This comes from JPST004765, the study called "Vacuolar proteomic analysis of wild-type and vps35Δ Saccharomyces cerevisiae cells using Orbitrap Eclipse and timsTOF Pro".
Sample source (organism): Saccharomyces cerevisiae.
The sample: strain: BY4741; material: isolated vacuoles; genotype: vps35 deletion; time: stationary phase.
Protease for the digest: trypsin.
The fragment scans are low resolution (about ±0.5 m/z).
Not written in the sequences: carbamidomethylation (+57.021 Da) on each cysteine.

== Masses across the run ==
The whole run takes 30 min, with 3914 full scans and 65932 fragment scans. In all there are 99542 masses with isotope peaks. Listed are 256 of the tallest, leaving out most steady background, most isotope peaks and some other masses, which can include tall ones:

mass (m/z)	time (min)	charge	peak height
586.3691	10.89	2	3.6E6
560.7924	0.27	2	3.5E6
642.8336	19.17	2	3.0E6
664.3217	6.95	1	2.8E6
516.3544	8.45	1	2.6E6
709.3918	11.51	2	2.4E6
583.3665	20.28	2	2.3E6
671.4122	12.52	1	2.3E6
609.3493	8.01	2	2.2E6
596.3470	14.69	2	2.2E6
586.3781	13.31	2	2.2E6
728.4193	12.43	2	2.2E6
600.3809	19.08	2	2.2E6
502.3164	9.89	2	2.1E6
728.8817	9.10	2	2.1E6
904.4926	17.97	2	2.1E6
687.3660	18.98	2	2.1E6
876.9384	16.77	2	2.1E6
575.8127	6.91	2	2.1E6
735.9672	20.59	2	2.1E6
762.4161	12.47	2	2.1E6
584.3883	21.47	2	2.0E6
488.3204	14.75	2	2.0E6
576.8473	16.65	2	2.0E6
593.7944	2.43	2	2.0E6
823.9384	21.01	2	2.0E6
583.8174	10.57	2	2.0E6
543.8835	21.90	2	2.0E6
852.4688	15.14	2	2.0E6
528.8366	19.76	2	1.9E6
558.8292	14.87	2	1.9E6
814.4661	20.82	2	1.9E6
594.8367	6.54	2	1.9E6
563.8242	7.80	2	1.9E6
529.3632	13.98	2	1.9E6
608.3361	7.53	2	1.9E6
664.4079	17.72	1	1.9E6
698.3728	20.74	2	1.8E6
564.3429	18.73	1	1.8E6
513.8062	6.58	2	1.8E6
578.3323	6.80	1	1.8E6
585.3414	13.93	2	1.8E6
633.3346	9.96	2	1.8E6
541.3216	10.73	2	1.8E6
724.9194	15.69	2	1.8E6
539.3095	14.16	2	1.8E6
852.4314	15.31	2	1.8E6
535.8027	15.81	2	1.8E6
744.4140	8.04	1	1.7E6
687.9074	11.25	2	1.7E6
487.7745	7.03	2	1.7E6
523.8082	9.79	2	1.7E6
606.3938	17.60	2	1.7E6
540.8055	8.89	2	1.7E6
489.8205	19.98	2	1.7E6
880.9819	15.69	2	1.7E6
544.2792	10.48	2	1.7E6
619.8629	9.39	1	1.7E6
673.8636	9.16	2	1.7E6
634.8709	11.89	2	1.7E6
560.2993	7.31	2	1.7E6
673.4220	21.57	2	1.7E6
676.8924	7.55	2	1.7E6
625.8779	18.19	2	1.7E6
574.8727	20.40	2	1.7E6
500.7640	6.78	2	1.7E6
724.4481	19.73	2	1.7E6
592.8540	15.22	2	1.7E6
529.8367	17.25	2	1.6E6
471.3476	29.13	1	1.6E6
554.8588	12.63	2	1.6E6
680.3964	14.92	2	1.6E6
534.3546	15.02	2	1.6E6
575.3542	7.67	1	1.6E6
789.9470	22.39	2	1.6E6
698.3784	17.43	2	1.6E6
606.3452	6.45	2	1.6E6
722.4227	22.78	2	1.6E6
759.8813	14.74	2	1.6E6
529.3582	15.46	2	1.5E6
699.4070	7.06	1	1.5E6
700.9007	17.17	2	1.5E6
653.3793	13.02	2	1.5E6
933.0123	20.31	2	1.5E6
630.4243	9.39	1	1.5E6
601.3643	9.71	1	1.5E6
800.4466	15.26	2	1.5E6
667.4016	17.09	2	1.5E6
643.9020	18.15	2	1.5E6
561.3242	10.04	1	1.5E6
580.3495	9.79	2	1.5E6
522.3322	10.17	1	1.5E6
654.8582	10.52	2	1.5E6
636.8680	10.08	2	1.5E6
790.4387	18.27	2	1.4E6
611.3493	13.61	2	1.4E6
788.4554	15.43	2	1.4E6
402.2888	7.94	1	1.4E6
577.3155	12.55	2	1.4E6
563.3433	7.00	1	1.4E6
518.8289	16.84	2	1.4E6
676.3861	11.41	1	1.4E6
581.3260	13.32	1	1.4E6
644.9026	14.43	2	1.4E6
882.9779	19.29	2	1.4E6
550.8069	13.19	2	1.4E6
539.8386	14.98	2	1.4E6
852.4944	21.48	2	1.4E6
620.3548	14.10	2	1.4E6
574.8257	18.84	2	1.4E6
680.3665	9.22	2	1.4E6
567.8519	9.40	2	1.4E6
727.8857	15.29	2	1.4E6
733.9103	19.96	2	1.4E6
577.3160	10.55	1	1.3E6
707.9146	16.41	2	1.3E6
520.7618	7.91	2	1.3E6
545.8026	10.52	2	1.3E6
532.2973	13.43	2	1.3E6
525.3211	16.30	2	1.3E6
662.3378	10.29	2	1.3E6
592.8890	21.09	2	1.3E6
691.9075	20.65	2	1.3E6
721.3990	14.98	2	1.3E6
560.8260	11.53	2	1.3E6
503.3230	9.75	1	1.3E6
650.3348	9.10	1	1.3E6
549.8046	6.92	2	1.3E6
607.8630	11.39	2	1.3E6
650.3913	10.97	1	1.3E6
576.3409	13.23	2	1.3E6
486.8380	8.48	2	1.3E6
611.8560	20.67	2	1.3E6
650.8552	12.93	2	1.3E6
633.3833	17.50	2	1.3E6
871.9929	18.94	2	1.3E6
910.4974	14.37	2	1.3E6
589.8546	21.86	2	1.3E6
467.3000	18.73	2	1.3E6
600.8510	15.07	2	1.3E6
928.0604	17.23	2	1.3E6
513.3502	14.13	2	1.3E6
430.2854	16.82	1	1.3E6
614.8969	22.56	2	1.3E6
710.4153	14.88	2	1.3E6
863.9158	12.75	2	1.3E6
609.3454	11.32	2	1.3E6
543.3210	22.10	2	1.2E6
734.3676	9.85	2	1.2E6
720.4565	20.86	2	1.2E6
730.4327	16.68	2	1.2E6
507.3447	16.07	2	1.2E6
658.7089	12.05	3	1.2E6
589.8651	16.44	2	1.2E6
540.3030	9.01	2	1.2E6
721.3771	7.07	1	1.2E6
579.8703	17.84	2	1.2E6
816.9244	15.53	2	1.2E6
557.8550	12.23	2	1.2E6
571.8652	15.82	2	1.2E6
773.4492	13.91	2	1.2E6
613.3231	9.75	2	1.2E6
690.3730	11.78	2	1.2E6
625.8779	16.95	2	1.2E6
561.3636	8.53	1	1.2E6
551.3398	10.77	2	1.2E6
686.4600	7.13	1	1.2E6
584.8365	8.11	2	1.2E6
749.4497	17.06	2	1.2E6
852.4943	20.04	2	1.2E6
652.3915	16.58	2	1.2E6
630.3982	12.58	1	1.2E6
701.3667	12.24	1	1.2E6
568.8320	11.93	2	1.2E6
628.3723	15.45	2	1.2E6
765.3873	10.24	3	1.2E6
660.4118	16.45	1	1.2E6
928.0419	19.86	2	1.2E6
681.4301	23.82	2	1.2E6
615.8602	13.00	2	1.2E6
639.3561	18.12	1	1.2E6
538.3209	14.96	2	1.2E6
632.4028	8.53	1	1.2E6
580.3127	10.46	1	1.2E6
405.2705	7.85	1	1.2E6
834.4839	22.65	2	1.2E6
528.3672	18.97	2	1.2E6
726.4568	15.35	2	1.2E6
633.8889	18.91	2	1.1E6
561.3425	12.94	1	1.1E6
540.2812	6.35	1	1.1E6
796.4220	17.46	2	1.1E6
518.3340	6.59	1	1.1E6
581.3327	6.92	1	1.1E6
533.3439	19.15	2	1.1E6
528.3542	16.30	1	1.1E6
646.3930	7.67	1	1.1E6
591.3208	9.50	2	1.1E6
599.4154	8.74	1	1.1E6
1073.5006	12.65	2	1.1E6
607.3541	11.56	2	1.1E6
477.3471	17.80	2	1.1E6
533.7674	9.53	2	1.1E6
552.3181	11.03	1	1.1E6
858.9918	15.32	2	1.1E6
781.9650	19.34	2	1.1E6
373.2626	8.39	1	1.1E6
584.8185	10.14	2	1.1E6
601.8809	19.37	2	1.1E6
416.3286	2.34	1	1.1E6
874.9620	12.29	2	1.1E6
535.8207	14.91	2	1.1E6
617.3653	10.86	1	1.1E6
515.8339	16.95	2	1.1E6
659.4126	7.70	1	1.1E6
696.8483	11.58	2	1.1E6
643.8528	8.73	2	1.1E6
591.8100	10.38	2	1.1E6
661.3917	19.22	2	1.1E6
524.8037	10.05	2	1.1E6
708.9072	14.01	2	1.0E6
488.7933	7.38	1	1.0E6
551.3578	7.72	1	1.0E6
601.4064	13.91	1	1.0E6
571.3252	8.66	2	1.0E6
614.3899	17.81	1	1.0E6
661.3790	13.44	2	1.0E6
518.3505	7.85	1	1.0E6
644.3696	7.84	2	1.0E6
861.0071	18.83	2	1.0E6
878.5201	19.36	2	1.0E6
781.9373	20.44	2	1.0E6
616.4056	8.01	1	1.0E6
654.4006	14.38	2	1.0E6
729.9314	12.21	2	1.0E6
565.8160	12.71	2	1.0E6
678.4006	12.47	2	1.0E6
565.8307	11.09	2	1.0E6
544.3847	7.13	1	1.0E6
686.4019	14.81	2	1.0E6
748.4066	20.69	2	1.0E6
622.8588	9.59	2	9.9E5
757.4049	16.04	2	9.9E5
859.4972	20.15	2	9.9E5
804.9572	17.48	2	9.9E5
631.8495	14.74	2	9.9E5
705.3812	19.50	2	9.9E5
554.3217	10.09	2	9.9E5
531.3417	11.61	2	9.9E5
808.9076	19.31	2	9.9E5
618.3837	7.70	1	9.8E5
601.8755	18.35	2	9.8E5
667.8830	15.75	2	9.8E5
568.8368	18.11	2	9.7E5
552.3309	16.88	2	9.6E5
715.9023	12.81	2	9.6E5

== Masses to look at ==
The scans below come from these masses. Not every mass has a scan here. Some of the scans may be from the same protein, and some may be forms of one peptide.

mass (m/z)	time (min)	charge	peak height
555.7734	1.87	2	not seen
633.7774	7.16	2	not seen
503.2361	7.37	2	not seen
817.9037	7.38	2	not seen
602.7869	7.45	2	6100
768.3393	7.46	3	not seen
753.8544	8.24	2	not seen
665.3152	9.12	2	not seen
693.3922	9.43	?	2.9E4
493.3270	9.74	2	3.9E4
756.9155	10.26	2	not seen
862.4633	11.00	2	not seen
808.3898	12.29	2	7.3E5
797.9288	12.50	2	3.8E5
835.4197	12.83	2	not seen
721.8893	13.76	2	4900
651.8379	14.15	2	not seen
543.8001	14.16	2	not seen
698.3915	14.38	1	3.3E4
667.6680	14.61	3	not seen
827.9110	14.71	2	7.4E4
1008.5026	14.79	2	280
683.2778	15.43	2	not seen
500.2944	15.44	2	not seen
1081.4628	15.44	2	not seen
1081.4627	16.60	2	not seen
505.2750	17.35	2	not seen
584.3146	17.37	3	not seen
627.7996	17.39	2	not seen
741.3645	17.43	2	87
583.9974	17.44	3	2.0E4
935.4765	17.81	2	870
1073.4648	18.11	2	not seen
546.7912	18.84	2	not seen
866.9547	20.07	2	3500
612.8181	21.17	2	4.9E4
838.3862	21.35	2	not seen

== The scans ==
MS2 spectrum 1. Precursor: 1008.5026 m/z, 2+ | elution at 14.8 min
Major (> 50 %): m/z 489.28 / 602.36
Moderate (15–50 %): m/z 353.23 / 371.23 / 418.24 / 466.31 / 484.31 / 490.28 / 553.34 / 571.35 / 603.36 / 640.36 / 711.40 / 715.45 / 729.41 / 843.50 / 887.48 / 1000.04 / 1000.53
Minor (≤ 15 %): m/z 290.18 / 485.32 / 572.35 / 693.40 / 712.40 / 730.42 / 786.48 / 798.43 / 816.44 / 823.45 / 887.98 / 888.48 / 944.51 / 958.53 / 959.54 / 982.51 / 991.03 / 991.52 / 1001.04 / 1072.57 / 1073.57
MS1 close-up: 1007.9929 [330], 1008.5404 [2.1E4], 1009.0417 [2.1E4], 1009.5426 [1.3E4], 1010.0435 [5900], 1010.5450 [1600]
Peak identities: y2 at 290.18, y3 at 418.24, y4 at 489.28, y5 at 602.36, y6 at 715.45, y7 at 786.48, y8 at 843.50, y9 at 958.53, y10 at 1072.57, y16^2+ at 823.45, y17^2+ at 887.48, b3 at 371.23, b4 at 484.31, b5 at 571.35, b7 at 729.41, b8 at 816.44, b9 at 944.51, b3-H2O at 353.23, b4-H2O at 466.31, b5-H2O at 553.34, b6-H2O at 640.36, b7-H2O at 711.40, b8-H2O at 798.43, b4 13C at 485.32, y4 13C at 490.28, b5 13C at 572.35, y5 13C at 603.36, b7 13C at 730.42
Best candidate: ELQLSSASQNN(deam)GAIIAQDR, probability 95%
Source protein: Endoplasmic reticulum transmembrane protein 3 (YET3, Q07451)

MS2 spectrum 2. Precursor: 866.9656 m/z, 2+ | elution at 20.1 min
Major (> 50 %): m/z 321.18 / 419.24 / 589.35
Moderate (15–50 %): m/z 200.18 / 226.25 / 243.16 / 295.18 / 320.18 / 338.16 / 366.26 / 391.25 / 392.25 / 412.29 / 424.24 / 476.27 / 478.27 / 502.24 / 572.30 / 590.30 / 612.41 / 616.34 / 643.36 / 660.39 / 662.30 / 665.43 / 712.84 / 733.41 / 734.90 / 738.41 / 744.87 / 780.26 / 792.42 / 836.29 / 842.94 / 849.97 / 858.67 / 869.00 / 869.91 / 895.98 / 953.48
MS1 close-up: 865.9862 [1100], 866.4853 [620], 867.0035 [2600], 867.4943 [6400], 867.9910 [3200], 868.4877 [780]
Peak identities: y7 at 733.41, y8^2+ at 424.24, b3 at 320.18, b4 at 419.24, b5 at 476.27, b6 at 589.35, b7 at 660.39, y2-NH3 at 243.16, b6-NH3 at 572.30, b7-NH3 at 643.36, a4 at 391.25, b6 13C at 590.30
Best candidate: (pyro)-QAHVGIALLNGTEEGLK, probability 90%
Source protein: Endoplasmic reticulum transmembrane helix translocase (SPF1, P39986)

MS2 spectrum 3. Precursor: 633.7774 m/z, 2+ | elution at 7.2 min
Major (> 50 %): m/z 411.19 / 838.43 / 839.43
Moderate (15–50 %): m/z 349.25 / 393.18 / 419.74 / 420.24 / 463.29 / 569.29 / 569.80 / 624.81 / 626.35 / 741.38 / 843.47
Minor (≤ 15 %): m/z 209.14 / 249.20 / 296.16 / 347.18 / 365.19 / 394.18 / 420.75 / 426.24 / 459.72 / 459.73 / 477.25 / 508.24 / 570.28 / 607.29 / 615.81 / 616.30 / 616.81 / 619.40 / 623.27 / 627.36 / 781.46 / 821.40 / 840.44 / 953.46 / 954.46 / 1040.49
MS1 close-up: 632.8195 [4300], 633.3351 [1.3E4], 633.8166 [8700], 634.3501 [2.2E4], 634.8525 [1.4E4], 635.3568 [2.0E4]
Peak identities: y3 at 349.25, y4 at 463.29, y5 at 626.35, y6 at 741.38, y7 at 838.43, y7^2+ at 419.74, y8 at 953.46, y8^2+ at 477.25, y9 at 1040.49, y10^2+ at 569.29, y7-NH3 at 821.40, b2-H2O at 209.14, b3-H2O at 296.16, b4-H2O at 411.19, b5-H2O at 508.24, b6-H2O at 623.27, precursor-H2O^2+ at 624.81, y5 13C at 627.36, y8 13C at 954.46
Best candidate: EPSDPDYNTTK, probability 99%
Source protein: GDP-Man:Man(3)GlcNAc(2)-PP-Dol alpha-1,2-mannosyltransferase (ALG11, P53954)

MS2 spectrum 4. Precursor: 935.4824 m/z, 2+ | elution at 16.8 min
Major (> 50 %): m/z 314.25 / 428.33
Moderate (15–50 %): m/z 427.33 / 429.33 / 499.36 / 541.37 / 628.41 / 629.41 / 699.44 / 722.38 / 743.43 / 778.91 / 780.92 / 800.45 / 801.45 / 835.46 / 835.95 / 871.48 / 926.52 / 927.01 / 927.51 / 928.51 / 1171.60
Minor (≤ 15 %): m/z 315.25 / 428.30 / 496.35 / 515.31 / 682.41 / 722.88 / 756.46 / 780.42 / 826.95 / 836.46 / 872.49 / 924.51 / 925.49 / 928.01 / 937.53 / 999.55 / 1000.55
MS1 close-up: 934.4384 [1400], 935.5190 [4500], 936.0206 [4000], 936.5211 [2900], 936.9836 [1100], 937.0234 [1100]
Peak identities: y4 at 428.33, y5 at 499.36, y7 at 743.43, y8 at 800.45, y9 at 928.51, y10 at 999.55, y12 at 1171.60, y15^2+ at 722.38, y16^2+ at 778.91, y17^2+ at 835.46, b3 at 314.25, b4 at 427.33, b5 at 541.37, b7 at 699.44, b8 at 756.46, b9 at 871.48, b7-NH3 at 682.41, b10-H2O at 924.51, y6 or b6 at 628.41, precursor-H2O^2+ at 926.52, y4 13C at 429.33, y8 13C at 801.45, b9 13C at 872.49
Best candidate: SLLLNSAGDAQGDEAPALK, probability 99%
Source protein: Endoplasmic reticulum transmembrane helix translocase (SPF1, P39986)

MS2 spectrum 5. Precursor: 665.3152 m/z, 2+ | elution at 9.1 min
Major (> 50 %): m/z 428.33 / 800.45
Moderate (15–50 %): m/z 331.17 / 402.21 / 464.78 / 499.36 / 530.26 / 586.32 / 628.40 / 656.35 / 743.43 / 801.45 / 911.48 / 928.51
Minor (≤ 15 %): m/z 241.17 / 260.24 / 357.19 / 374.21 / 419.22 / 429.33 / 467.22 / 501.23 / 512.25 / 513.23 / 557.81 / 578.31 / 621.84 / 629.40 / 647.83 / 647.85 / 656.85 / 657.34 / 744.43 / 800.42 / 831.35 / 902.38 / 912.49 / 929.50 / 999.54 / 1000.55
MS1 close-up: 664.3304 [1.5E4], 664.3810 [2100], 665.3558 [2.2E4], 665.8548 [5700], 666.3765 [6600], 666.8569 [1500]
Relative to scan 4, the neutral mass is about 540.33 Da lighter. Shared peaks include that scan's y4, y5, y7, y8, y9 and y10. Shifted by that mass: scan 4's b9 to 331.17 (b4 here).
Peak identities: y2 at 260.24, y4 at 428.33, y5 at 499.36, y6 at 628.40, y7 at 743.43, y8 at 800.45, y9 at 928.51, y9^2+ at 464.78, y10 at 999.54, y11^2+ at 557.81, y12^2+ at 586.32, y13^2+ at 621.84, b4 at 331.17, b5 at 402.21, b6 at 530.26, b9 at 831.35, b10 at 902.38, y9-NH3 at 911.48, b6-H2O at 512.25, b6-NH3 at 513.23, a5 at 374.21, precursor-H2O^2+ at 656.35, y4 13C at 429.33, y6 13C at 629.40, y7 13C at 744.43, y8 13C at 801.45, y9-NH3 13C at 912.49, y9 13C at 929.50
Best candidate: SAGDAQGDEAPALK, probability 99%
Source protein: Endoplasmic reticulum transmembrane helix translocase (SPF1, P39986)

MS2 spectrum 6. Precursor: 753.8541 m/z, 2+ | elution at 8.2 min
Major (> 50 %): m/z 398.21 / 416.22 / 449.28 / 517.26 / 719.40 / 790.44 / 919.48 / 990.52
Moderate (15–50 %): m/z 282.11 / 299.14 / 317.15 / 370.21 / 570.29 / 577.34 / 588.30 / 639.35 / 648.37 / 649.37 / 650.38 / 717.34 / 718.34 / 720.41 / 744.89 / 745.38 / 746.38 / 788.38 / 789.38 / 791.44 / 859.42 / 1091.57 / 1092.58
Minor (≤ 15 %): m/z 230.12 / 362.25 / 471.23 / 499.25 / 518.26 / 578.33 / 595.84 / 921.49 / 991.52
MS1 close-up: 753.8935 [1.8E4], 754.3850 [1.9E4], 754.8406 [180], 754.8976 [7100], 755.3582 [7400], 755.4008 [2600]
Peak identities: y4 at 362.25, y5 at 449.28, y6 at 577.34, y7 at 648.37, y8 at 719.40, y9 at 790.44, y10 at 919.48, y11 at 990.52, y12 at 1091.57, y13^2+ at 595.84, y14^2+ at 639.35, b2 at 230.12, b3 at 317.15, b4 at 416.22, b5 at 517.26, b6 at 588.30, b7 at 717.34, b8 at 788.38, b9 at 859.42, b3-H2O at 299.14, b4-H2O at 398.21, b5-H2O at 499.25, b6-H2O at 570.29, precursor-H2O^2+ at 744.89, b5 13C at 518.26, b7 13C at 718.34, y8 13C at 720.41, b8 13C at 789.38, y9 13C at 791.44, y11 13C at 991.52, y12 13C at 1092.58
Best candidate: NDSVTAEAAAQSGASK, probability 99%
Source protein: Endoplasmic reticulum transmembrane protein 3 (YET3, Q07451)

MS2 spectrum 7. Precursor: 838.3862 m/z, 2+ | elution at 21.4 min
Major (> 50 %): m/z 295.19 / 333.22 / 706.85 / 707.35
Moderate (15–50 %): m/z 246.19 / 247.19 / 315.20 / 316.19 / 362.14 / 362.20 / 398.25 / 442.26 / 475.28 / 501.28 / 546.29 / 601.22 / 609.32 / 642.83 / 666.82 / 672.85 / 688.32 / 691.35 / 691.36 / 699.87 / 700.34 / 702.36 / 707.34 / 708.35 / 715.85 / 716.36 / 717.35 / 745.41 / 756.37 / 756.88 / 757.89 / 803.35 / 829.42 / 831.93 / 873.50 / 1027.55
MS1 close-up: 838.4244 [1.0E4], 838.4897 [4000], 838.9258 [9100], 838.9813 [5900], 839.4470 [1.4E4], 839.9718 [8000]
Peak identities: y2 at 246.19, y3 at 333.22, y7 at 745.41, y8 at 873.50, y12^2+ at 691.35, b2 at 295.19, b3 at 442.26, b5 at 688.32, b6 at 803.35, b12^2+ at 715.85, y3-H2O at 315.20, y3-NH3 at 316.19, precursor-H2O^2+ at 829.42
Best candidate: FFFMDDKPSDISVQ, probability 99%
Source protein: Endoplasmic reticulum transmembrane helix translocase (SPF1, P39986)

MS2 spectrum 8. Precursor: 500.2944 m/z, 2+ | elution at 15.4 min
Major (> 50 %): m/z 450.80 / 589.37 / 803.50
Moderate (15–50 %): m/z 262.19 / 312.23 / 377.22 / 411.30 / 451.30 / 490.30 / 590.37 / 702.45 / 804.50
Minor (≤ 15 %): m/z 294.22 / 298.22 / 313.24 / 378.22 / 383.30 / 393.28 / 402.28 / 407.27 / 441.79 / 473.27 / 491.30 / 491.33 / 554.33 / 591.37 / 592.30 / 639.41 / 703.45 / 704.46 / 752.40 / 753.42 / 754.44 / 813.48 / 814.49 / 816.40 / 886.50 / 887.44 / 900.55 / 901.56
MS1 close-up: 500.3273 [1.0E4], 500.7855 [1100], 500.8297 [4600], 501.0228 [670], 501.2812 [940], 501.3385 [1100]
Peak identities: y2 at 262.19, y3 at 377.22, y4 at 490.30, y5 at 589.37, y6 at 702.45, y7 at 803.50, y7^2+ at 402.28, y8 at 900.55, y8^2+ at 450.80, b3 at 298.22, b4 at 411.30, y4-NH3 at 473.27, y8-H2O^2+ at 441.79, b4-H2O at 393.28, a4 at 383.30, y3 13C at 378.22, y5 13C at 590.37, y6 13C at 703.45, y7 13C at 804.50, y8 13C at 901.56
Best candidate: VPTLVIN(deam)SR, probability 99%
Source protein: Medium-chain fatty acid ethyl ester synthase/esterase 2 (EHT1, P38295)

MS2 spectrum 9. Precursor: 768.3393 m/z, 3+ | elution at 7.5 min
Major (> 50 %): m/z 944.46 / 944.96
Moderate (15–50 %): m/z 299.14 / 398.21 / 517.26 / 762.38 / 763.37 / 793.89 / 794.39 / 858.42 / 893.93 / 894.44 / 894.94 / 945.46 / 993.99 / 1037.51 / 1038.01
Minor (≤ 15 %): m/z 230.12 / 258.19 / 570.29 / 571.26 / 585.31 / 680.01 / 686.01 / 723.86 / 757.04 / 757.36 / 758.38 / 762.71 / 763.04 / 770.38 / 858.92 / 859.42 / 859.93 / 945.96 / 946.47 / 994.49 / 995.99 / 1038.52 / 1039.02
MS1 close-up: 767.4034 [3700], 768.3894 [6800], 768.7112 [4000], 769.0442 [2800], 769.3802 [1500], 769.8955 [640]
Compared with scan 6, the neutral mass is about 796.30 Da heavier. The peaks in common include that scan's b2 and b5. Shifted by that mass, divided by the ion's charge: scan 6's y13^2+ to 993.99 (y20^2+ here), y14^2+ to 1037.51 (y21^2+ here).
Peak identities: y5 at 585.31, y15^2+ at 758.38, y17^2+ at 858.42, y18^2+ at 893.93, y19^2+ at 944.46, y20^2+ at 993.99, y21^2+ at 1037.51, b2 at 230.12, b5 at 517.26, y2-H2O at 258.19, y21-H2O^3+ at 686.01, b3-H2O at 299.14, b4-H2O at 398.21, b6-H2O at 570.29, b8-H2O at 770.38, precursor-H2O^3+ at 762.38
Best candidate: NDSVTAEAAAQSGASKDDHGDEK, probability 90%
Source protein: Endoplasmic reticulum transmembrane protein 3 (YET3, Q07451)

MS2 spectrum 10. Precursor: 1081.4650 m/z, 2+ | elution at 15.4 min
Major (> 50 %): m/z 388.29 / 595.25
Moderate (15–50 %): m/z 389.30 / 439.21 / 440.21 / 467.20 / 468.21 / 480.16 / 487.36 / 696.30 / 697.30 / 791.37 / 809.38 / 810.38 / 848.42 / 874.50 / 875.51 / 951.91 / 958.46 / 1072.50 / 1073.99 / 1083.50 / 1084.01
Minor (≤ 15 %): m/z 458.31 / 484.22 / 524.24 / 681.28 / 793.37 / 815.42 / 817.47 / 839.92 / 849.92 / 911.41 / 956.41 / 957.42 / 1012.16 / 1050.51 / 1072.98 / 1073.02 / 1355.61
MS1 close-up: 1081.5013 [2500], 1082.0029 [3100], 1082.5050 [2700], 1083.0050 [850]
Peak identities: y4 at 388.29, y5 at 487.36, y8 at 817.47, y9 at 874.50, y16^2+ at 848.42, y18^2+ at 958.46, b4 at 467.20, b5 at 595.25, b6 at 696.30, b7 at 809.38, b8 at 956.41, b7-H2O at 791.37, a4 at 439.21, precursor-H2O^2+ at 1072.50, y4 13C at 389.30, b7 13C at 810.38, y9 13C at 875.51
Best candidate: DMGYQTLM(ox)CGDGTNDVGALK, probability 99%
Source protein: Endoplasmic reticulum transmembrane helix translocase (SPF1, P39986)

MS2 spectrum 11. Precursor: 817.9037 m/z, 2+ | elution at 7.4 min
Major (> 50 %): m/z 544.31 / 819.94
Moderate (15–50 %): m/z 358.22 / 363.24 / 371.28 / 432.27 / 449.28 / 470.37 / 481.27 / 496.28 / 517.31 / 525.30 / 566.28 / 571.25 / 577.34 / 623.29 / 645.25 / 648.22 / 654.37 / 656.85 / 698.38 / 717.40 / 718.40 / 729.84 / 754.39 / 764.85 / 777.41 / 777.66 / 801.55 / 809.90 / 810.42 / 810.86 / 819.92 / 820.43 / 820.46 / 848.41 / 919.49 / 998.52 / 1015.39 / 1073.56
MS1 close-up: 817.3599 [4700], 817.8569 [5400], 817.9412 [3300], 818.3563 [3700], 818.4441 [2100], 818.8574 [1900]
Against scan 6, the neutral mass is about 128.10 Da heavier. The peaks in common include that scan's y5, y6, y7 and y10. Moved by the same mass: that scan's b2 to 358.22 (b3 here), b4 to 544.31 (b5 here), b5 to 645.25 (b6 here).
Peak identities: y5 at 449.28, y6 at 577.34, y7 at 648.22, y10 at 919.49, b3 at 358.22, b5 at 544.31, b6 at 645.25, b7-H2O at 698.38
Best candidate: KNDSVTAEAAAQSGASK, probability 90%
Source protein: Endoplasmic reticulum transmembrane protein 3 (YET3, Q07451)

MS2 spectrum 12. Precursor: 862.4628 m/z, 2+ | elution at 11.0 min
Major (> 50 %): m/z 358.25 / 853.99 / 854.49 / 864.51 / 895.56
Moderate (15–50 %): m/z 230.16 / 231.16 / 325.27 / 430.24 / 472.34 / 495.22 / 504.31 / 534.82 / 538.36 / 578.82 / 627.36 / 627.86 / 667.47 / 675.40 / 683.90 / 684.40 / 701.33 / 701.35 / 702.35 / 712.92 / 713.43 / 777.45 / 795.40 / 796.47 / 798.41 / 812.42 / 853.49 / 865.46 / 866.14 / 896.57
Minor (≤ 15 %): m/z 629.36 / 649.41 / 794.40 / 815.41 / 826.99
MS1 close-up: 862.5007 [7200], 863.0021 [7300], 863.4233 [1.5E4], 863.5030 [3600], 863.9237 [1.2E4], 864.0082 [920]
Peak identities: y2 at 230.16, y3 at 358.25, y7 at 798.41, y8 at 895.56, y13^2+ at 712.92, y14^2+ at 777.45, y15^2+ at 826.99, b7 at 701.35, b12^2+ at 627.36, b13^2+ at 683.90, a5 at 472.34, precursor-H2O^2+ at 853.49, y8 13C at 896.57
Best candidate: AVEEANSKPVEVIKPN, probability 99%
Source protein: Endoplasmic reticulum transmembrane helix translocase (SPF1, P39986)

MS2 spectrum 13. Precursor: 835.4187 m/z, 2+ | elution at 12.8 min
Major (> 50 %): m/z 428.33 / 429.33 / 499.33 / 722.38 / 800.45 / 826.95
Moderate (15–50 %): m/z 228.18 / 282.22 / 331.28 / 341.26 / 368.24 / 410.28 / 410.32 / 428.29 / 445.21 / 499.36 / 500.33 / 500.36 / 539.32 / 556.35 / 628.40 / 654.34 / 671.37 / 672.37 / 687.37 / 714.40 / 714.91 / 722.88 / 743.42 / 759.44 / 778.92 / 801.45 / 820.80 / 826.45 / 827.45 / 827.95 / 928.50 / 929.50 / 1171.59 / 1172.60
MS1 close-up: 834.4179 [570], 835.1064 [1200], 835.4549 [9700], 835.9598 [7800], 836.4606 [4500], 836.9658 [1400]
Compared with scan 4, this peptide measures about 200.13 Da lighter. Shared peaks include that scan's y7, y8, y9, y12, y15^2+ and y16^2+. Shifted by that mass: that scan's b5 to 341.26 (b3 here), b8 to 556.35 (b6 here), b9 to 671.37 (b7 here).
Peak identities: y3 at 331.28, y6 at 628.40, y7 at 743.42, y8 at 800.45, y9 at 928.50, y12 at 1171.59, y15^2+ at 722.38, y16^2+ at 778.92, b3 at 341.26, b6 at 556.35, b7 at 671.37, b6-NH3 at 539.32, b7-NH3 at 654.34, b4-H2O or y4-H2O at 410.28, y4 or b4 at 428.29, y5 or b5 at 499.33, precursor-H2O^2+ at 826.45, b7 13C at 672.37, y9 13C at 929.50
Best candidate: LLNSAGDAQGDEAPALK, probability 99%
Source protein: Endoplasmic reticulum transmembrane helix translocase (SPF1, P39986)

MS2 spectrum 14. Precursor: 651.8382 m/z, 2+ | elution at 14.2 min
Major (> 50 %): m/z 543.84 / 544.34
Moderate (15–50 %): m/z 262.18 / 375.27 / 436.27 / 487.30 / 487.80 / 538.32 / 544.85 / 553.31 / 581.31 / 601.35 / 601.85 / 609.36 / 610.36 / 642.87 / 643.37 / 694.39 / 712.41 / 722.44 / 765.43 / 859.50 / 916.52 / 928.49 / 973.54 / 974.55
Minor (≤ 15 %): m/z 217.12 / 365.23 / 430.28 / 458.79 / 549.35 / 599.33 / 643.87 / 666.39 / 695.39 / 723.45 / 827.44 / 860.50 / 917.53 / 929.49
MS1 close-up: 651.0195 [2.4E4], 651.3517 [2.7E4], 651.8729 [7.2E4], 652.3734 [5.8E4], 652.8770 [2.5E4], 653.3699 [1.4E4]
Peak identities: y2 at 262.18, y3 at 375.27, y4 at 538.32, y5 at 609.36, y6 at 722.44, y7 at 859.50, y7^2+ at 430.28, y8 at 916.52, y8^2+ at 458.79, y9 at 973.54, y9^2+ at 487.30, y10^2+ at 543.84, y11^2+ at 601.35, b2 at 217.12, b6 at 581.31, b7 at 694.39, b8 at 765.43, b9 at 928.49, a6 at 553.31, a7 at 666.39, precursor-H2O^2+ at 642.87, y5 13C at 610.36, b7 13C at 695.39, y6 13C at 723.45, y7 13C at 860.50, y8 13C at 917.53, b9 13C at 929.49, y9 13C at 974.55
Best candidate: TDLGGHLAYLDK, probability 99%
Source protein: Medium-chain fatty acid ethyl ester synthase/esterase 2 (EHT1, P38295)

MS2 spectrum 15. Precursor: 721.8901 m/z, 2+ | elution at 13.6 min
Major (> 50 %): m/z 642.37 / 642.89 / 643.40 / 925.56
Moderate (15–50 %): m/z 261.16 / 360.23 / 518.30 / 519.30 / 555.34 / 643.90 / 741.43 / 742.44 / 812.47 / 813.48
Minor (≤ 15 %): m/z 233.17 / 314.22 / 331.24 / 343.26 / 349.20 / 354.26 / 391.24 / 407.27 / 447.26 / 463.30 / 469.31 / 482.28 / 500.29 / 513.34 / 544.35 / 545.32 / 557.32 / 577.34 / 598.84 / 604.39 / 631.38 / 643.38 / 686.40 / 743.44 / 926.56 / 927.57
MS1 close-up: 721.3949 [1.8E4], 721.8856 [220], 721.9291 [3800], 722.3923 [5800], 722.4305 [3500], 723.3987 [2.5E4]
Peak identities: y3 at 331.24, y5 at 555.34, y6 at 642.37, y7 at 741.43, y8 at 812.47, y9 at 925.56, y9^2+ at 463.30, y12^2+ at 642.89, y13^2+ at 686.40, b5 at 518.30, b6 at 631.38, y3-NH3 at 314.22, b5-H2O at 500.29, a4 at 391.24, y7 13C at 742.44, y8 13C at 813.48, y9 13C at 926.56
Best candidate: ASPYVIAVSSHGVR, probability 99%
Source protein: High-affinity glutamine permease (GNP1, P48813)

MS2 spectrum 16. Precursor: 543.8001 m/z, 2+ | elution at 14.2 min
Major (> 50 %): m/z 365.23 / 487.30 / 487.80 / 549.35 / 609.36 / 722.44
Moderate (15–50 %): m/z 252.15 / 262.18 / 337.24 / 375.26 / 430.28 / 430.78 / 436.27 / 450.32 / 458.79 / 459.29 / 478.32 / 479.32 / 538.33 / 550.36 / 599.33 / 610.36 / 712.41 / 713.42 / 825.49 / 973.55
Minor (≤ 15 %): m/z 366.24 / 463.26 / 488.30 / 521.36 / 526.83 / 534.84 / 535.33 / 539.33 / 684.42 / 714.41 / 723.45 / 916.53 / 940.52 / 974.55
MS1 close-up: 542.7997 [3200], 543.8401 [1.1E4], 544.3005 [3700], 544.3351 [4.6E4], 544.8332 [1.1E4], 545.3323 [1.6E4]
Compared with scan 14, this peptide measures about 216.08 Da lighter. Recurring here: scan 14's y4, y5, y6, y7^2+, y8, y8^2+, y9 and y9^2+. Moved by the same mass: that scan's b6 to 365.23 (b4 here), b7 to 478.32 (b5 here), b8 to 549.35 (b6 here), b9 to 712.41 (b7 here).
Peak identities: y2 at 262.18, y3 at 375.26, y4 at 538.33, y5 at 609.36, y6 at 722.44, y7^2+ at 430.28, y8 at 916.53, y8^2+ at 458.79, y9 at 973.55, y9^2+ at 487.30, b4 at 365.23, b5 at 478.32, b6 at 549.35, b7 at 712.41, b8 at 825.49, b9 at 940.52, a4 at 337.24, a7 at 684.42, a6 or y4-NH3 at 521.36, precursor-H2O^2+ at 534.84, b4 13C at 366.24, b6 13C at 550.36, y5 13C at 610.36, y6 13C at 723.45, y9 13C at 974.55
Best candidate: LGGHLAYLDK, probability 99%
Source protein: Medium-chain fatty acid ethyl ester synthase/esterase 2 (EHT1, P38295)

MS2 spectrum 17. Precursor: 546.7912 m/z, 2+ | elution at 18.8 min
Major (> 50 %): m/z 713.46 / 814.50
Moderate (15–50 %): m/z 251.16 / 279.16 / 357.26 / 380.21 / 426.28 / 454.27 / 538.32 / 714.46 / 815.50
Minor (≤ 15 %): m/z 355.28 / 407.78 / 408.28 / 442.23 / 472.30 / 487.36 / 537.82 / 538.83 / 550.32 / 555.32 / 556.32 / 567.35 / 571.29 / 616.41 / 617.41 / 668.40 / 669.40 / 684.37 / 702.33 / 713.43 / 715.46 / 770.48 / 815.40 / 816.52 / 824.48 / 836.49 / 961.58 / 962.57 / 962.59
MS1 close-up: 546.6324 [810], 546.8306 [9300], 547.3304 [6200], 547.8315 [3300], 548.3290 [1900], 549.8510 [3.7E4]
Peak identities: y4 at 487.36, y5 at 616.41, y6 at 713.46, y6^2+ at 357.26, y7 at 814.50, y7^2+ at 407.78, y8 at 961.58, b2 at 279.16, b3 at 380.21, y3-H2O at 355.28, y8-H2O^2+ at 472.30, b6-H2O at 702.33, a2 at 251.16, precursor-H2O^2+ at 537.82, y6 13C at 714.46, y8 13C at 962.57
Best candidate: MFTPENLIK, probability 99%
Source protein: Medium-chain fatty acid ethyl ester synthase/esterase 2 (EHT1, P38295)

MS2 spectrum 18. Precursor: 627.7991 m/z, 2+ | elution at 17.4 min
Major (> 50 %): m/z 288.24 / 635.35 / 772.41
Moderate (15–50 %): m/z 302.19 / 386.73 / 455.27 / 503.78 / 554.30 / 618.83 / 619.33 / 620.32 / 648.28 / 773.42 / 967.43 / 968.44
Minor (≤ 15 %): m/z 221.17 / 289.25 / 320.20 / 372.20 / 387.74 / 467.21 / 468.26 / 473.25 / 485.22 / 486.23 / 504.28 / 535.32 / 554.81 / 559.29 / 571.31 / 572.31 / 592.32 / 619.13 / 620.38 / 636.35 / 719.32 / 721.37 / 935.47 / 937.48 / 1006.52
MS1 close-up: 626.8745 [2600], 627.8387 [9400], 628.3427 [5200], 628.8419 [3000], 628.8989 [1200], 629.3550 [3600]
Peak identities: y2 at 288.24, y5 at 635.35, y6 at 772.41, y6^2+ at 386.73, y7 at 935.47, y7^2+ at 468.26, y8 at 1006.52, y8^2+ at 503.78, y9^2+ at 554.30, b3 at 320.20, b5 at 620.32, b6 at 721.37, b8 at 967.43, b3-H2O at 302.19, a2 at 221.17, a4 at 455.27, a5 at 592.32, precursor-H2O^2+ at 618.83, y5 13C at 636.35, y6 13C at 773.42
Best candidate: FTAYHTMDIR, probability 99%
Source protein: Medium-chain fatty acid ethyl ester synthase/esterase 2 (EHT1, P38295)

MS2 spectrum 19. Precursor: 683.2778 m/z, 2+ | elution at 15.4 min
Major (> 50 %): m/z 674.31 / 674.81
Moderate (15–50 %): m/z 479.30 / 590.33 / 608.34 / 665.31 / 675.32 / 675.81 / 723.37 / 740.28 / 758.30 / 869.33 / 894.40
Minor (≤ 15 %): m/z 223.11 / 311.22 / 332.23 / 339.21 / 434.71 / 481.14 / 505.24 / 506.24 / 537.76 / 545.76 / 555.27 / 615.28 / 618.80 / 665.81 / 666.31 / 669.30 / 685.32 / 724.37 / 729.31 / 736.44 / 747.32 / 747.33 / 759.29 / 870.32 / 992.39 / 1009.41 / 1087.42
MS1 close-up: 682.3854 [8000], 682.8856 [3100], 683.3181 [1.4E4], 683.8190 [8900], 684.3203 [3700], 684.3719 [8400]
Peak identities: y3 at 332.23, y4 at 479.30, y5 at 608.34, y6 at 747.32, y7 at 894.40, y8 at 1009.41, y8^2+ at 505.24, y10^2+ at 618.80, b6 at 758.30, y5-H2O at 590.33, y6-H2O at 729.31, y8-NH3 at 992.39, y9-H2O^2+ at 545.76, b3-H2O at 339.21, b6-H2O at 740.28, b7-H2O at 869.33, b9-H2O at 1087.42, precursor-H2O^2+ at 674.31, b6 13C at 759.29
Best candidate: EQVDFDEFANK with an aluminium ion in place of three protons (+23.958 Da); the site is not settled, probability 90%
Source protein: Medium-chain fatty acid ethyl ester synthase/esterase 2 (EHT1, P38295)

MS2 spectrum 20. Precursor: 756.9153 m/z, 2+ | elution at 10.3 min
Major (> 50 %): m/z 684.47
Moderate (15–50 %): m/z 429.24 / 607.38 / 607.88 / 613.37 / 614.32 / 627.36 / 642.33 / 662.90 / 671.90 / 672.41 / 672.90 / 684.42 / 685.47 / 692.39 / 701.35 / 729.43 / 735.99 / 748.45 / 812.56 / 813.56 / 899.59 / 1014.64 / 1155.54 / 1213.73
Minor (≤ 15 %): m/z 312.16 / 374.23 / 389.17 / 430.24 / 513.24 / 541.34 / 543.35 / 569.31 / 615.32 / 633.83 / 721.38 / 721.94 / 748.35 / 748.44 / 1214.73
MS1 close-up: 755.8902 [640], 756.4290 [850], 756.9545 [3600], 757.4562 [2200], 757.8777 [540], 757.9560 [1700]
Compared with scan 12, this peptide measures about 211.10 Da lighter. Shared peaks include that scan's b7 and b12^2+. Shifted by that mass, divided by the ion's charge: that scan's y8 to 684.47 (y6 here), y13^2+ to 607.38 (y11^2+ here), y14^2+ to 671.90 (y12^2+ here), y15^2+ to 721.38 (y13^2+ here).
Peak identities: y6 at 684.47, y7 at 812.56, y8 at 899.59, y11 at 1213.73, y11^2+ at 607.38, y12^2+ at 671.90, y13^2+ at 721.38, b4 at 429.24, b6 at 614.32, b7 at 701.35, b12^2+ at 627.36, b4 13C at 430.24, y6 13C at 685.47, y11 13C at 1214.73
Best candidate: AVEEANSKPVEVIK, probability 99%
Source protein: Endoplasmic reticulum transmembrane helix translocase (SPF1, P39986)

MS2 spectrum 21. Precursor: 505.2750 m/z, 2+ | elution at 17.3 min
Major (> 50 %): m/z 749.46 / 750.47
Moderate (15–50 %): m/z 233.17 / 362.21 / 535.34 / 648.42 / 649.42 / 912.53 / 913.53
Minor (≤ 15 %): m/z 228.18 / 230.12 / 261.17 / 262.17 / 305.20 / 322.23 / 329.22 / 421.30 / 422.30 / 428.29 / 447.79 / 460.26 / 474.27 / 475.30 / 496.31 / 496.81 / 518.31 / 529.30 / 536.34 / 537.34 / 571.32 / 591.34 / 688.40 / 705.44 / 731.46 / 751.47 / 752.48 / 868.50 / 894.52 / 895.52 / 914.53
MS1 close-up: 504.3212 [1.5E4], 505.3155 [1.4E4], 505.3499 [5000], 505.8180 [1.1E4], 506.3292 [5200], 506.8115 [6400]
Peak identities: y2 at 322.23, y3 at 421.30, y4 at 535.34, y5 at 648.42, y6 at 749.46, y7 at 912.53, b2 at 261.17, b3 at 362.21, b4 at 475.30, b6 at 688.40, y2-NH3 at 305.20, y4-NH3 at 518.31, y6-H2O at 731.46, y7-H2O at 894.52, y7-H2O^2+ at 447.79, b5-H2O at 571.32, a2 at 233.17, precursor-H2O^2+ at 496.31, y4 13C at 536.34, y5 13C at 649.42, y6 13C at 750.47, y7 13C at 913.53
Best candidate: PYTINVFR, probability 99%
Source protein: Endoplasmic reticulum transmembrane helix translocase (SPF1, P39986)

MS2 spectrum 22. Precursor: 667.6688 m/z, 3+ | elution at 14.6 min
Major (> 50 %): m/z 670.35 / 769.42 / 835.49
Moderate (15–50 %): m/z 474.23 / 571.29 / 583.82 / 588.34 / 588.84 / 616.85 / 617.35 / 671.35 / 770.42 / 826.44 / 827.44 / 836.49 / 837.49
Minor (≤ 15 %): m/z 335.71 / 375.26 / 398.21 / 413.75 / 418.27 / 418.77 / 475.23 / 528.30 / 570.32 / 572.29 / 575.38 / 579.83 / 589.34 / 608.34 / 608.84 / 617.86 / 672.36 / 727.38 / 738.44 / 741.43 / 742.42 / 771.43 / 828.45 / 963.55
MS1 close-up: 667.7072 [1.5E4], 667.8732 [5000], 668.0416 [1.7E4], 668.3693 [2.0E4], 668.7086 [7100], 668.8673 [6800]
Peak identities: y3 at 375.26, y5 at 575.38, y6 at 738.44, y7 at 835.49, y7^2+ at 418.27, y8 at 963.55, y10^2+ at 588.34, y11^2+ at 616.85, b4 at 474.23, b5 at 571.29, b6 at 670.35, b6^2+ at 335.71, b7 at 769.42, b8 at 826.44, b8^2+ at 413.75, b11^2+ at 583.82, a7 at 741.43, b5 13C at 572.29, b6 13C at 671.35, b7 13C at 770.42, b8 13C at 827.44, y7 13C at 836.49
Best candidate: SRDDPVVGPDQPYSIVEK, probability 99%
Source protein: Medium-chain fatty acid ethyl ester synthase/esterase 2 (EHT1, P38295)

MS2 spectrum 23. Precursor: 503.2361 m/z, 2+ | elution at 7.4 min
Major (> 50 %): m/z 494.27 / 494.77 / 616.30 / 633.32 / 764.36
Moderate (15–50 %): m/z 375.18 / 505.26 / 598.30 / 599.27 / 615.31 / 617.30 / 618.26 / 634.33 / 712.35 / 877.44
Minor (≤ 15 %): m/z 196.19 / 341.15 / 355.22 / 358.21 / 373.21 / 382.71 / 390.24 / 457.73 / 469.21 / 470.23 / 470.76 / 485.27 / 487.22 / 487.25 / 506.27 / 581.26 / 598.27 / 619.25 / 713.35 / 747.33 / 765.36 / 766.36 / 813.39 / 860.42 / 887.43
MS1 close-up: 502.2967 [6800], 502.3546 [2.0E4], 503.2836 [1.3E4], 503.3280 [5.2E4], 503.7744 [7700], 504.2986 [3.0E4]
Peak identities: y3 at 390.24, y4 at 505.26, y5 at 633.32, y6 at 764.36, y6^2+ at 382.71, y7 at 877.44, b5 at 616.30, y4-H2O at 487.25, y5-H2O at 615.31, y6-NH3 at 747.33, y7-NH3 at 860.42, b3-H2O at 355.22, b5-H2O at 598.30, b6-H2O at 712.35, precursor-H2O^2+ at 494.27, y4 13C at 506.27, b5 13C at 617.30, y5 13C at 634.33, y6 13C at 765.36
Best candidate: QLMQDNEK, probability 99%
Source protein: Mitochondrial inner membrane protein OXA1 (OXA1, P39952)

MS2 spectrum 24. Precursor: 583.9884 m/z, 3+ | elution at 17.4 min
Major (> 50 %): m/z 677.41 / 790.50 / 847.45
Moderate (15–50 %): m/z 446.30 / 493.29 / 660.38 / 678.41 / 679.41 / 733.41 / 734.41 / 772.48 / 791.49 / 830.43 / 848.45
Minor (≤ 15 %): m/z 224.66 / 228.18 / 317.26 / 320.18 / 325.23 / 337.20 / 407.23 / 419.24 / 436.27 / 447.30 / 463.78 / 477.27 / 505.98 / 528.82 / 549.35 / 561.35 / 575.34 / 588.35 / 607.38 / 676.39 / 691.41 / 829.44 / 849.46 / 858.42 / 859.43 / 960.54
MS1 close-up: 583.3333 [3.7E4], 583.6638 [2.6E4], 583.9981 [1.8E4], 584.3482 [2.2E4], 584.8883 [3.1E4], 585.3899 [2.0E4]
Relative to scan 2, the neutral mass is about 17.03 Da heavier. Recurring here: scan 2's y7. Shifted by that mass: that scan's b3 to 337.20, b4 to 436.27, b5 to 493.29, b7 to 677.41.
Peak identities: y3 at 317.26, y4 at 446.30, y5 at 575.34, y6 at 676.39, y7 at 733.41, y8 at 847.45, y9 at 960.54, b3 at 337.20, b4 at 436.27, b5 at 493.29, b7 at 677.41, b8 at 790.50, y8-H2O at 829.44, y8-NH3 at 830.43, b3-NH3 at 320.18, b4-NH3 at 419.24, b7-NH3 at 660.38, b8-H2O at 772.48, y4 13C at 447.30, b7 13C at 678.41, y7 13C at 734.41, b8 13C at 791.49, y8 13C at 848.45
Best candidate: QAHVGIALLNGTEEGLK, probability 99%
Source protein: Endoplasmic reticulum transmembrane helix translocase (SPF1, P39986)

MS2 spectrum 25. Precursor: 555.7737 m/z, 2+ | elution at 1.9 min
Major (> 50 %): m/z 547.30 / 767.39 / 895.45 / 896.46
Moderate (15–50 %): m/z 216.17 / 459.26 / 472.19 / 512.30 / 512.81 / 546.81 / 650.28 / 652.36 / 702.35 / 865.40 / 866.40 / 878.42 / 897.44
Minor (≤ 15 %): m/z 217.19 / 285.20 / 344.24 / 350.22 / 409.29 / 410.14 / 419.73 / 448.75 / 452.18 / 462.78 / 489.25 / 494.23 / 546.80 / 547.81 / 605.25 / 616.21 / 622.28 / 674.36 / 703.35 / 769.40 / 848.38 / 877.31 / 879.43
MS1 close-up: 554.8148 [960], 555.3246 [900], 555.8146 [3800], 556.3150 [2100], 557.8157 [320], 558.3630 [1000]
Peak identities: y3 at 409.29, y5 at 652.36, y6 at 767.39, y7 at 895.45, y8^2+ at 512.30, b2 at 216.17, b3 at 344.24, b4 at 459.26, b6 at 702.35, b7 at 865.40, y7-NH3 at 878.42, b7-NH3 at 848.38, a6 at 674.36, precursor-H2O^2+ at 546.81, b6 13C at 703.35, y7-NH3 13C at 879.43, y7 13C at 896.46
Best candidate: SKQDENYVK, probability 99%
Source protein: GDP-Man:Man(3)GlcNAc(2)-PP-Dol alpha-1,2-mannosyltransferase (ALG11, P53954)

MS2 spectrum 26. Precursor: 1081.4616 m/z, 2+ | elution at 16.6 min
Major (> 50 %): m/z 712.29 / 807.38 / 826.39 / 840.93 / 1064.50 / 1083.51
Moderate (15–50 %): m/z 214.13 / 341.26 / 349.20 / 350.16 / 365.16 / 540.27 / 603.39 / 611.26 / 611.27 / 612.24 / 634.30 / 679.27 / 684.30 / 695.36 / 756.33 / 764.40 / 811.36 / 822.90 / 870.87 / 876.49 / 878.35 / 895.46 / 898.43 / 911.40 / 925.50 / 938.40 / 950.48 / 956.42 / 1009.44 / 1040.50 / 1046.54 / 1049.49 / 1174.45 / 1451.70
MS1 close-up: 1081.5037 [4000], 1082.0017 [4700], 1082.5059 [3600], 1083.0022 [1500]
Peak identities: y11 at 1046.54, y18^2+ at 950.48, b5 at 611.27, b6 at 712.29, b8 at 956.42, b6-NH3 at 695.36, b7-H2O at 807.38, b8-H2O at 938.40, a6 at 684.30
Best candidate: DM(ox)GYQTLMCGDGTNDVGALK, probability 90%
Source protein: Endoplasmic reticulum transmembrane helix translocase (SPF1, P39986)

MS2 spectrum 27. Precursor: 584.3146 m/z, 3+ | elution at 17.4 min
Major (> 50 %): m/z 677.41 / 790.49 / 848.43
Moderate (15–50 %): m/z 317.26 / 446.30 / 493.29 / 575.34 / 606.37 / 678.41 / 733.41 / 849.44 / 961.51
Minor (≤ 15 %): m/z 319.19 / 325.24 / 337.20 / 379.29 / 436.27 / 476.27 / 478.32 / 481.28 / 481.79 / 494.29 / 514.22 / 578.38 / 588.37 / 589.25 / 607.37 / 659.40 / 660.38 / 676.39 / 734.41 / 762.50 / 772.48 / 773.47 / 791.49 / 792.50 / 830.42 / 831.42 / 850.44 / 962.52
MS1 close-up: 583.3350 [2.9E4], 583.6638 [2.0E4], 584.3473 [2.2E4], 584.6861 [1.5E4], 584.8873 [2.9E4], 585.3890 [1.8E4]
Relative to scan 24, this peptide measures about 0.98 Da heavier. Recurring here: scan 24's b5, b7, b8, y3, y4, y5, y6 and y7.
Peak identities: y3 at 317.26, y4 at 446.30, y5 at 575.34, y6 at 676.39, y7 at 733.41, y8 at 848.43, y9 at 961.51, y9^2+ at 481.28, b3 at 337.20, b4 at 436.27, b5 at 493.29, b6 at 606.37, b7 at 677.41, b8 at 790.49, y8-H2O at 830.42, y8-NH3 at 831.42, b3-H2O at 319.19, b5-NH3 at 476.27, b6-H2O at 588.37, b7-NH3 at 660.38, b8-H2O at 772.48, b8-NH3 at 773.47, b7-H2O or y6-NH3 at 659.40, b6 13C at 607.37, b7 13C at 678.41, y7 13C at 734.41, b8 13C at 791.49, y8 13C at 849.44, y9 13C at 962.52
Best candidate: QAHVGIALLN(deam)GTEEGLK, probability 98%
Source protein: Endoplasmic reticulum transmembrane helix translocase (SPF1, P39986)

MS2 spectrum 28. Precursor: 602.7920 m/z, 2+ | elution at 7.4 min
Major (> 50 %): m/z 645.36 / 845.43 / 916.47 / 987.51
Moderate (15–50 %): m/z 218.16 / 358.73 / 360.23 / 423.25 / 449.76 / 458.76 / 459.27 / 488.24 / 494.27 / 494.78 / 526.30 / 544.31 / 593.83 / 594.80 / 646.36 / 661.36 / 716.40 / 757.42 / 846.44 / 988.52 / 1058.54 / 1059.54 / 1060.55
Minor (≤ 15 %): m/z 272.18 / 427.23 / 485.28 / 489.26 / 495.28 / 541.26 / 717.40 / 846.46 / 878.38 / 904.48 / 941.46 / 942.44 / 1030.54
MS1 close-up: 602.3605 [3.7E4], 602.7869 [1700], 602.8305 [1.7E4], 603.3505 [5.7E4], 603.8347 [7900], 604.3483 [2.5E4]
Compared with scan 11, this peptide measures about 430.22 Da lighter. Recurring here: that scan's b5 and b6. Shifted by that mass: scan 11's y7 to 218.16 (y2 here), y10 to 489.26 (y5 here).
Peak identities: y2 at 218.16, y4 at 360.23, y5 at 489.26, y7 at 661.36, b5 at 544.31, b6 at 645.36, b7 at 716.40, b7^2+ at 358.73, b8 at 845.43, b8^2+ at 423.25, b9 at 916.47, b9^2+ at 458.76, b10 at 987.51, b10^2+ at 494.27, b11 at 1058.54, y3-NH3 at 272.18, b4-H2O at 427.23, b5-H2O at 526.30, a11 at 1030.54, precursor-H2O^2+ at 593.83, b6 13C at 646.36, b7 13C at 717.40, b8 13C at 846.44, b10 13C at 988.52
Best candidate: KNDSVTAEAAAQ, probability 99%
Source protein: Endoplasmic reticulum transmembrane protein 3 (YET3, Q07451)

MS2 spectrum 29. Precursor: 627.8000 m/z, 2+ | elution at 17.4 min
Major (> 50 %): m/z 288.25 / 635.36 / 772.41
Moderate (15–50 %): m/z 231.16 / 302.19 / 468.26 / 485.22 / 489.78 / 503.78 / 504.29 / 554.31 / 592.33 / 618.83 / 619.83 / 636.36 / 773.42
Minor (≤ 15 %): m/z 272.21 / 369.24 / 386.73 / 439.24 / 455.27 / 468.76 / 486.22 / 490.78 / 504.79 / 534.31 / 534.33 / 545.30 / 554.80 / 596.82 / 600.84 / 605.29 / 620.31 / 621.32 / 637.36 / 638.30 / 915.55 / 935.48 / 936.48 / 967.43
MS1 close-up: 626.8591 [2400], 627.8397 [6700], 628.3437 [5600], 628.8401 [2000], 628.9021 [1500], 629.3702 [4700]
The same precursor as scan 18 and at about the same time. The peaks in common include scan 18's y2, y5, y6, y6^2+, y7, y7^2+, y8^2+ and y9^2+.
Peak identities: y2 at 288.25, y4 at 534.31, y5 at 635.36, y6 at 772.41, y6^2+ at 386.73, y7 at 935.48, y7^2+ at 468.26, y8^2+ at 503.78, y9^2+ at 554.31, b5 at 620.31, b8 at 967.43, y9-H2O^2+ at 545.30, b2-H2O at 231.16, b3-H2O at 302.19, a4 at 455.27, a5 at 592.33, precursor-H2O^2+ at 618.83, y5 13C at 636.36, y6 13C at 773.42
Best candidate: FTAYHTMDIR, probability 99%
Source protein: Medium-chain fatty acid ethyl ester synthase/esterase 2 (EHT1, P38295)

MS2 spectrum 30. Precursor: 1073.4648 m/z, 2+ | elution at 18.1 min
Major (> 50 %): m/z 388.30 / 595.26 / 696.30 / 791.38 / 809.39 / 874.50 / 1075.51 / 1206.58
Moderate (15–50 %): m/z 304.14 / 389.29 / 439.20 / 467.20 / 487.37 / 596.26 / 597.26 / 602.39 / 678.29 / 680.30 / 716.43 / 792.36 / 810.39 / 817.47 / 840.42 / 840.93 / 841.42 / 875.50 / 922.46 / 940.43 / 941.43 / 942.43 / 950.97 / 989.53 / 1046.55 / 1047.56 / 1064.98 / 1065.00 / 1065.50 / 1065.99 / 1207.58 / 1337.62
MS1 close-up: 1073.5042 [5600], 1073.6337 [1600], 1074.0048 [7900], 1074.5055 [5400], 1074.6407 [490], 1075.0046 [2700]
Against scan 26, the neutral mass is about 15.99 Da lighter. Recurring here: that scan's y11. Moved by the same mass: scan 26's b5 to 595.26, b6 to 696.30, b8 to 940.43.
Peak identities: y4 at 388.30, y5 at 487.37, y6 at 602.39, y7 at 716.43, y8 at 817.47, y9 at 874.50, y10 at 989.53, y11 at 1046.55, y12 at 1206.58, y13 at 1337.62, y16^2+ at 840.42, b3 at 304.14, b4 at 467.20, b5 at 595.26, b6 at 696.30, b7 at 809.39, b8 at 940.43, b6-H2O at 678.29, b7-H2O at 791.38, b8-H2O at 922.46, a4 at 439.20, y4 13C at 389.29, b5 13C at 596.26, b7-H2O 13C at 792.36, b7 13C at 810.39, y9 13C at 875.50, y11 13C at 1047.56, y12 13C at 1207.58
Best candidate: DMGYQTLMCGDGTNDVGALK, probability 99%
Source protein: Endoplasmic reticulum transmembrane helix translocase (SPF1, P39986)

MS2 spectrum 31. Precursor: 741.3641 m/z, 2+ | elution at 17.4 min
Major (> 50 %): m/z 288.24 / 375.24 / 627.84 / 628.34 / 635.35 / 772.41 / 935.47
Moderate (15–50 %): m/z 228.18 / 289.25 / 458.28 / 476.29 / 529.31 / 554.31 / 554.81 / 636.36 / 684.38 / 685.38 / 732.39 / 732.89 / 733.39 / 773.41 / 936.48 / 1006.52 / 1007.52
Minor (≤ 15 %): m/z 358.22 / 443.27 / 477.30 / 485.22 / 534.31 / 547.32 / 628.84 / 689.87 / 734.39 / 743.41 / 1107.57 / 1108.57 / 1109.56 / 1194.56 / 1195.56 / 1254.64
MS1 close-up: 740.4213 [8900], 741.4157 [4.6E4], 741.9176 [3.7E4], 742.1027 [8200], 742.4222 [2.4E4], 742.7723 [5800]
Compared with scan 29, this peptide measures about 227.13 Da heavier. Shared peaks include scan 29's y2, y4, y5, y6, y7 and y9^2+. Moved by the same mass: scan 29's b8 to 1194.56 (b10 here).
Peak identities: y2 at 288.24, y4 at 534.31, y5 at 635.35, y6 at 772.41, y7 at 935.47, y8 at 1006.52, y9 at 1107.57, y9^2+ at 554.31, y10 at 1254.64, y10^2+ at 627.84, y11^2+ at 684.38, b2 at 228.18, b3 at 375.24, b4 at 476.29, b5 at 547.32, b10 at 1194.56, b3-NH3 at 358.22, b4-H2O at 458.28, b5-H2O at 529.31, precursor-H2O^2+ at 732.39, b4 13C at 477.30, y5 13C at 636.36, y6 13C at 773.41, y7 13C at 936.48, y9 13C at 1108.57
Best candidate: NLFTAYHTMDIR, probability 99%
Source protein: Medium-chain fatty acid ethyl ester synthase/esterase 2 (EHT1, P38295)

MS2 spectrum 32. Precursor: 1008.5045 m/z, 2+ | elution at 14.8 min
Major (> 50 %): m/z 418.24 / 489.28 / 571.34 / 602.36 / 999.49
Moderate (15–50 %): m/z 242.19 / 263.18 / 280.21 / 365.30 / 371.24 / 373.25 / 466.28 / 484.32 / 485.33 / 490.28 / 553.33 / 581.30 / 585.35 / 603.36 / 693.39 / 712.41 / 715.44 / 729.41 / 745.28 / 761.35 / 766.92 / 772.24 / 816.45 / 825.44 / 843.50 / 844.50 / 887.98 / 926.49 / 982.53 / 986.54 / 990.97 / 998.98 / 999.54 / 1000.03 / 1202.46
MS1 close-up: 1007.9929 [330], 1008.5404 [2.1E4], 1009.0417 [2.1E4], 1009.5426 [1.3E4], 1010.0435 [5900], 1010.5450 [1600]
The same precursor as scan 1 and at about the same time. Recurring here: that scan's b5, b7, b8, y3, y4, y5, y6 and y8.
Peak identities: y3 at 418.24, y4 at 489.28, y5 at 602.36, y6 at 715.44, y8 at 843.50, y15^2+ at 766.92, b3 at 371.24, b4 at 484.32, b5 at 571.34, b7 at 729.41, b8 at 816.45, y5-NH3 at 585.35, y8-H2O at 825.44, b4-H2O at 466.28, b5-H2O at 553.33, b7-NH3 at 712.41, b9-H2O at 926.49, precursor-H2O^2+ at 999.49, y4 13C at 490.28, y5 13C at 603.36, y8 13C at 844.50
Best candidate: ELQLSSASQNN(deam)GAIIAQDR, probability 80% or ELQLSSASQN(deam)NGAIIAQDR, probability 10%
These differ only in where the modification sits.
Source protein: Endoplasmic reticulum transmembrane protein 3 (YET3, Q07451)

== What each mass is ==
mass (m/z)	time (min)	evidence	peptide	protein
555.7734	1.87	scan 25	SKQDENYVK	ALG11
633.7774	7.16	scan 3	EPSDPDYNTTK	ALG11
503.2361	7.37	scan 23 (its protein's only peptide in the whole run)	QLMQDNEK	OXA1 (rests on one peptide)
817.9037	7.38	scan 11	KNDSVTAEAAAQSGASK	YET3
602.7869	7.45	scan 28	KNDSVTAEAAAQ	YET3
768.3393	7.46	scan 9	NDSVTAEAAAQSGASKDDHGDEK	YET3
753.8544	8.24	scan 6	NDSVTAEAAAQSGASK	YET3
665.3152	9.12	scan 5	SAGDAQGDEAPALK	SPF1
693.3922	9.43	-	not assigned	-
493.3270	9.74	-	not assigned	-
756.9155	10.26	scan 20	AVEEANSKPVEVIK	SPF1
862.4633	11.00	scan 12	AVEEANSKPVEVIKPN	SPF1
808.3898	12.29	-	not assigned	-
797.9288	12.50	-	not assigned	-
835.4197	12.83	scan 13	LLNSAGDAQGDEAPALK	SPF1
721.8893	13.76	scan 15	ASPYVIAVSSHGVR	GNP1
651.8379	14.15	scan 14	TDLGGHLAYLDK	EHT1
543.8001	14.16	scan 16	LGGHLAYLDK	EHT1
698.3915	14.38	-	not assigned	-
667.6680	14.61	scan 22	SRDDPVVGPDQPYSIVEK	EHT1
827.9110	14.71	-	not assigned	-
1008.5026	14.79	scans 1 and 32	ELQLSSASQNN(deam)GAIIAQDR	YET3
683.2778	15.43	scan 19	EQVDFDEFANK and an aluminium ion in place of three protons (+23.958 Da), position not fixed by the fragments	EHT1
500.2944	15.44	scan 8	VPTLVIN(deam)SR	EHT1
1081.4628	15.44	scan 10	DMGYQTLM(ox)CGDGTNDVGALK	SPF1
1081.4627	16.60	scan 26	DM(ox)GYQTLMCGDGTNDVGALK	SPF1
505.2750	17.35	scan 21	PYTINVFR	SPF1
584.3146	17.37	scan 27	QAHVGIALLN(deam)GTEEGLK	SPF1
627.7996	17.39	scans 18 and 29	FTAYHTMDIR	EHT1
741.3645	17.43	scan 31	NLFTAYHTMDIR	EHT1
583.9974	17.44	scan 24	QAHVGIALLNGTEEGLK	SPF1
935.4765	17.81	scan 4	SLLLNSAGDAQGDEAPALK	SPF1
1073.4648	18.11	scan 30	DMGYQTLMCGDGTNDVGALK	SPF1
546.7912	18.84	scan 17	MFTPENLIK	EHT1
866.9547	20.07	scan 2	(pyro)-QAHVGIALLNGTEEGLK	SPF1
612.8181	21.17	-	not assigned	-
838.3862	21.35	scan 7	FFFMDDKPSDISVQ	SPF1

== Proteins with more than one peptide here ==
- Scans 1, 6, 9, 11, 28 and 32: 5 peptides of Endoplasmic reticulum transmembrane protein 3 (YET3, Q07451). These scans cover residues 75-93 and 150-173 of its 203 residues.
- Scans 2, 4, 5, 7, 10, 12, 13, 20, 21, 24, 26, 27 and 30: 9 peptides of Endoplasmic reticulum transmembrane helix translocase (SPF1, P39986). These scans cover residues 253-260, 806-842, 909-924, 936-954 and 1195-1208 of its 1215 residues.
- Scans 3 and 25: 2 peptides of GDP-Man:Man(3)GlcNAc(2)-PP-Dol alpha-1,2-mannosyltransferase (ALG11, P53954). These scans cover residues 352-360 and 473-483 of its 548 residues.
- Scans 8, 14, 16, 17, 18, 19, 22, 29 and 31: 8 peptides of Medium-chain fatty acid ethyl ester synthase/esterase 2 (EHT1, P38295). These scans cover residues 40-50, 215-226, 335-343, 385-409 and 418-429 of its 451 residues.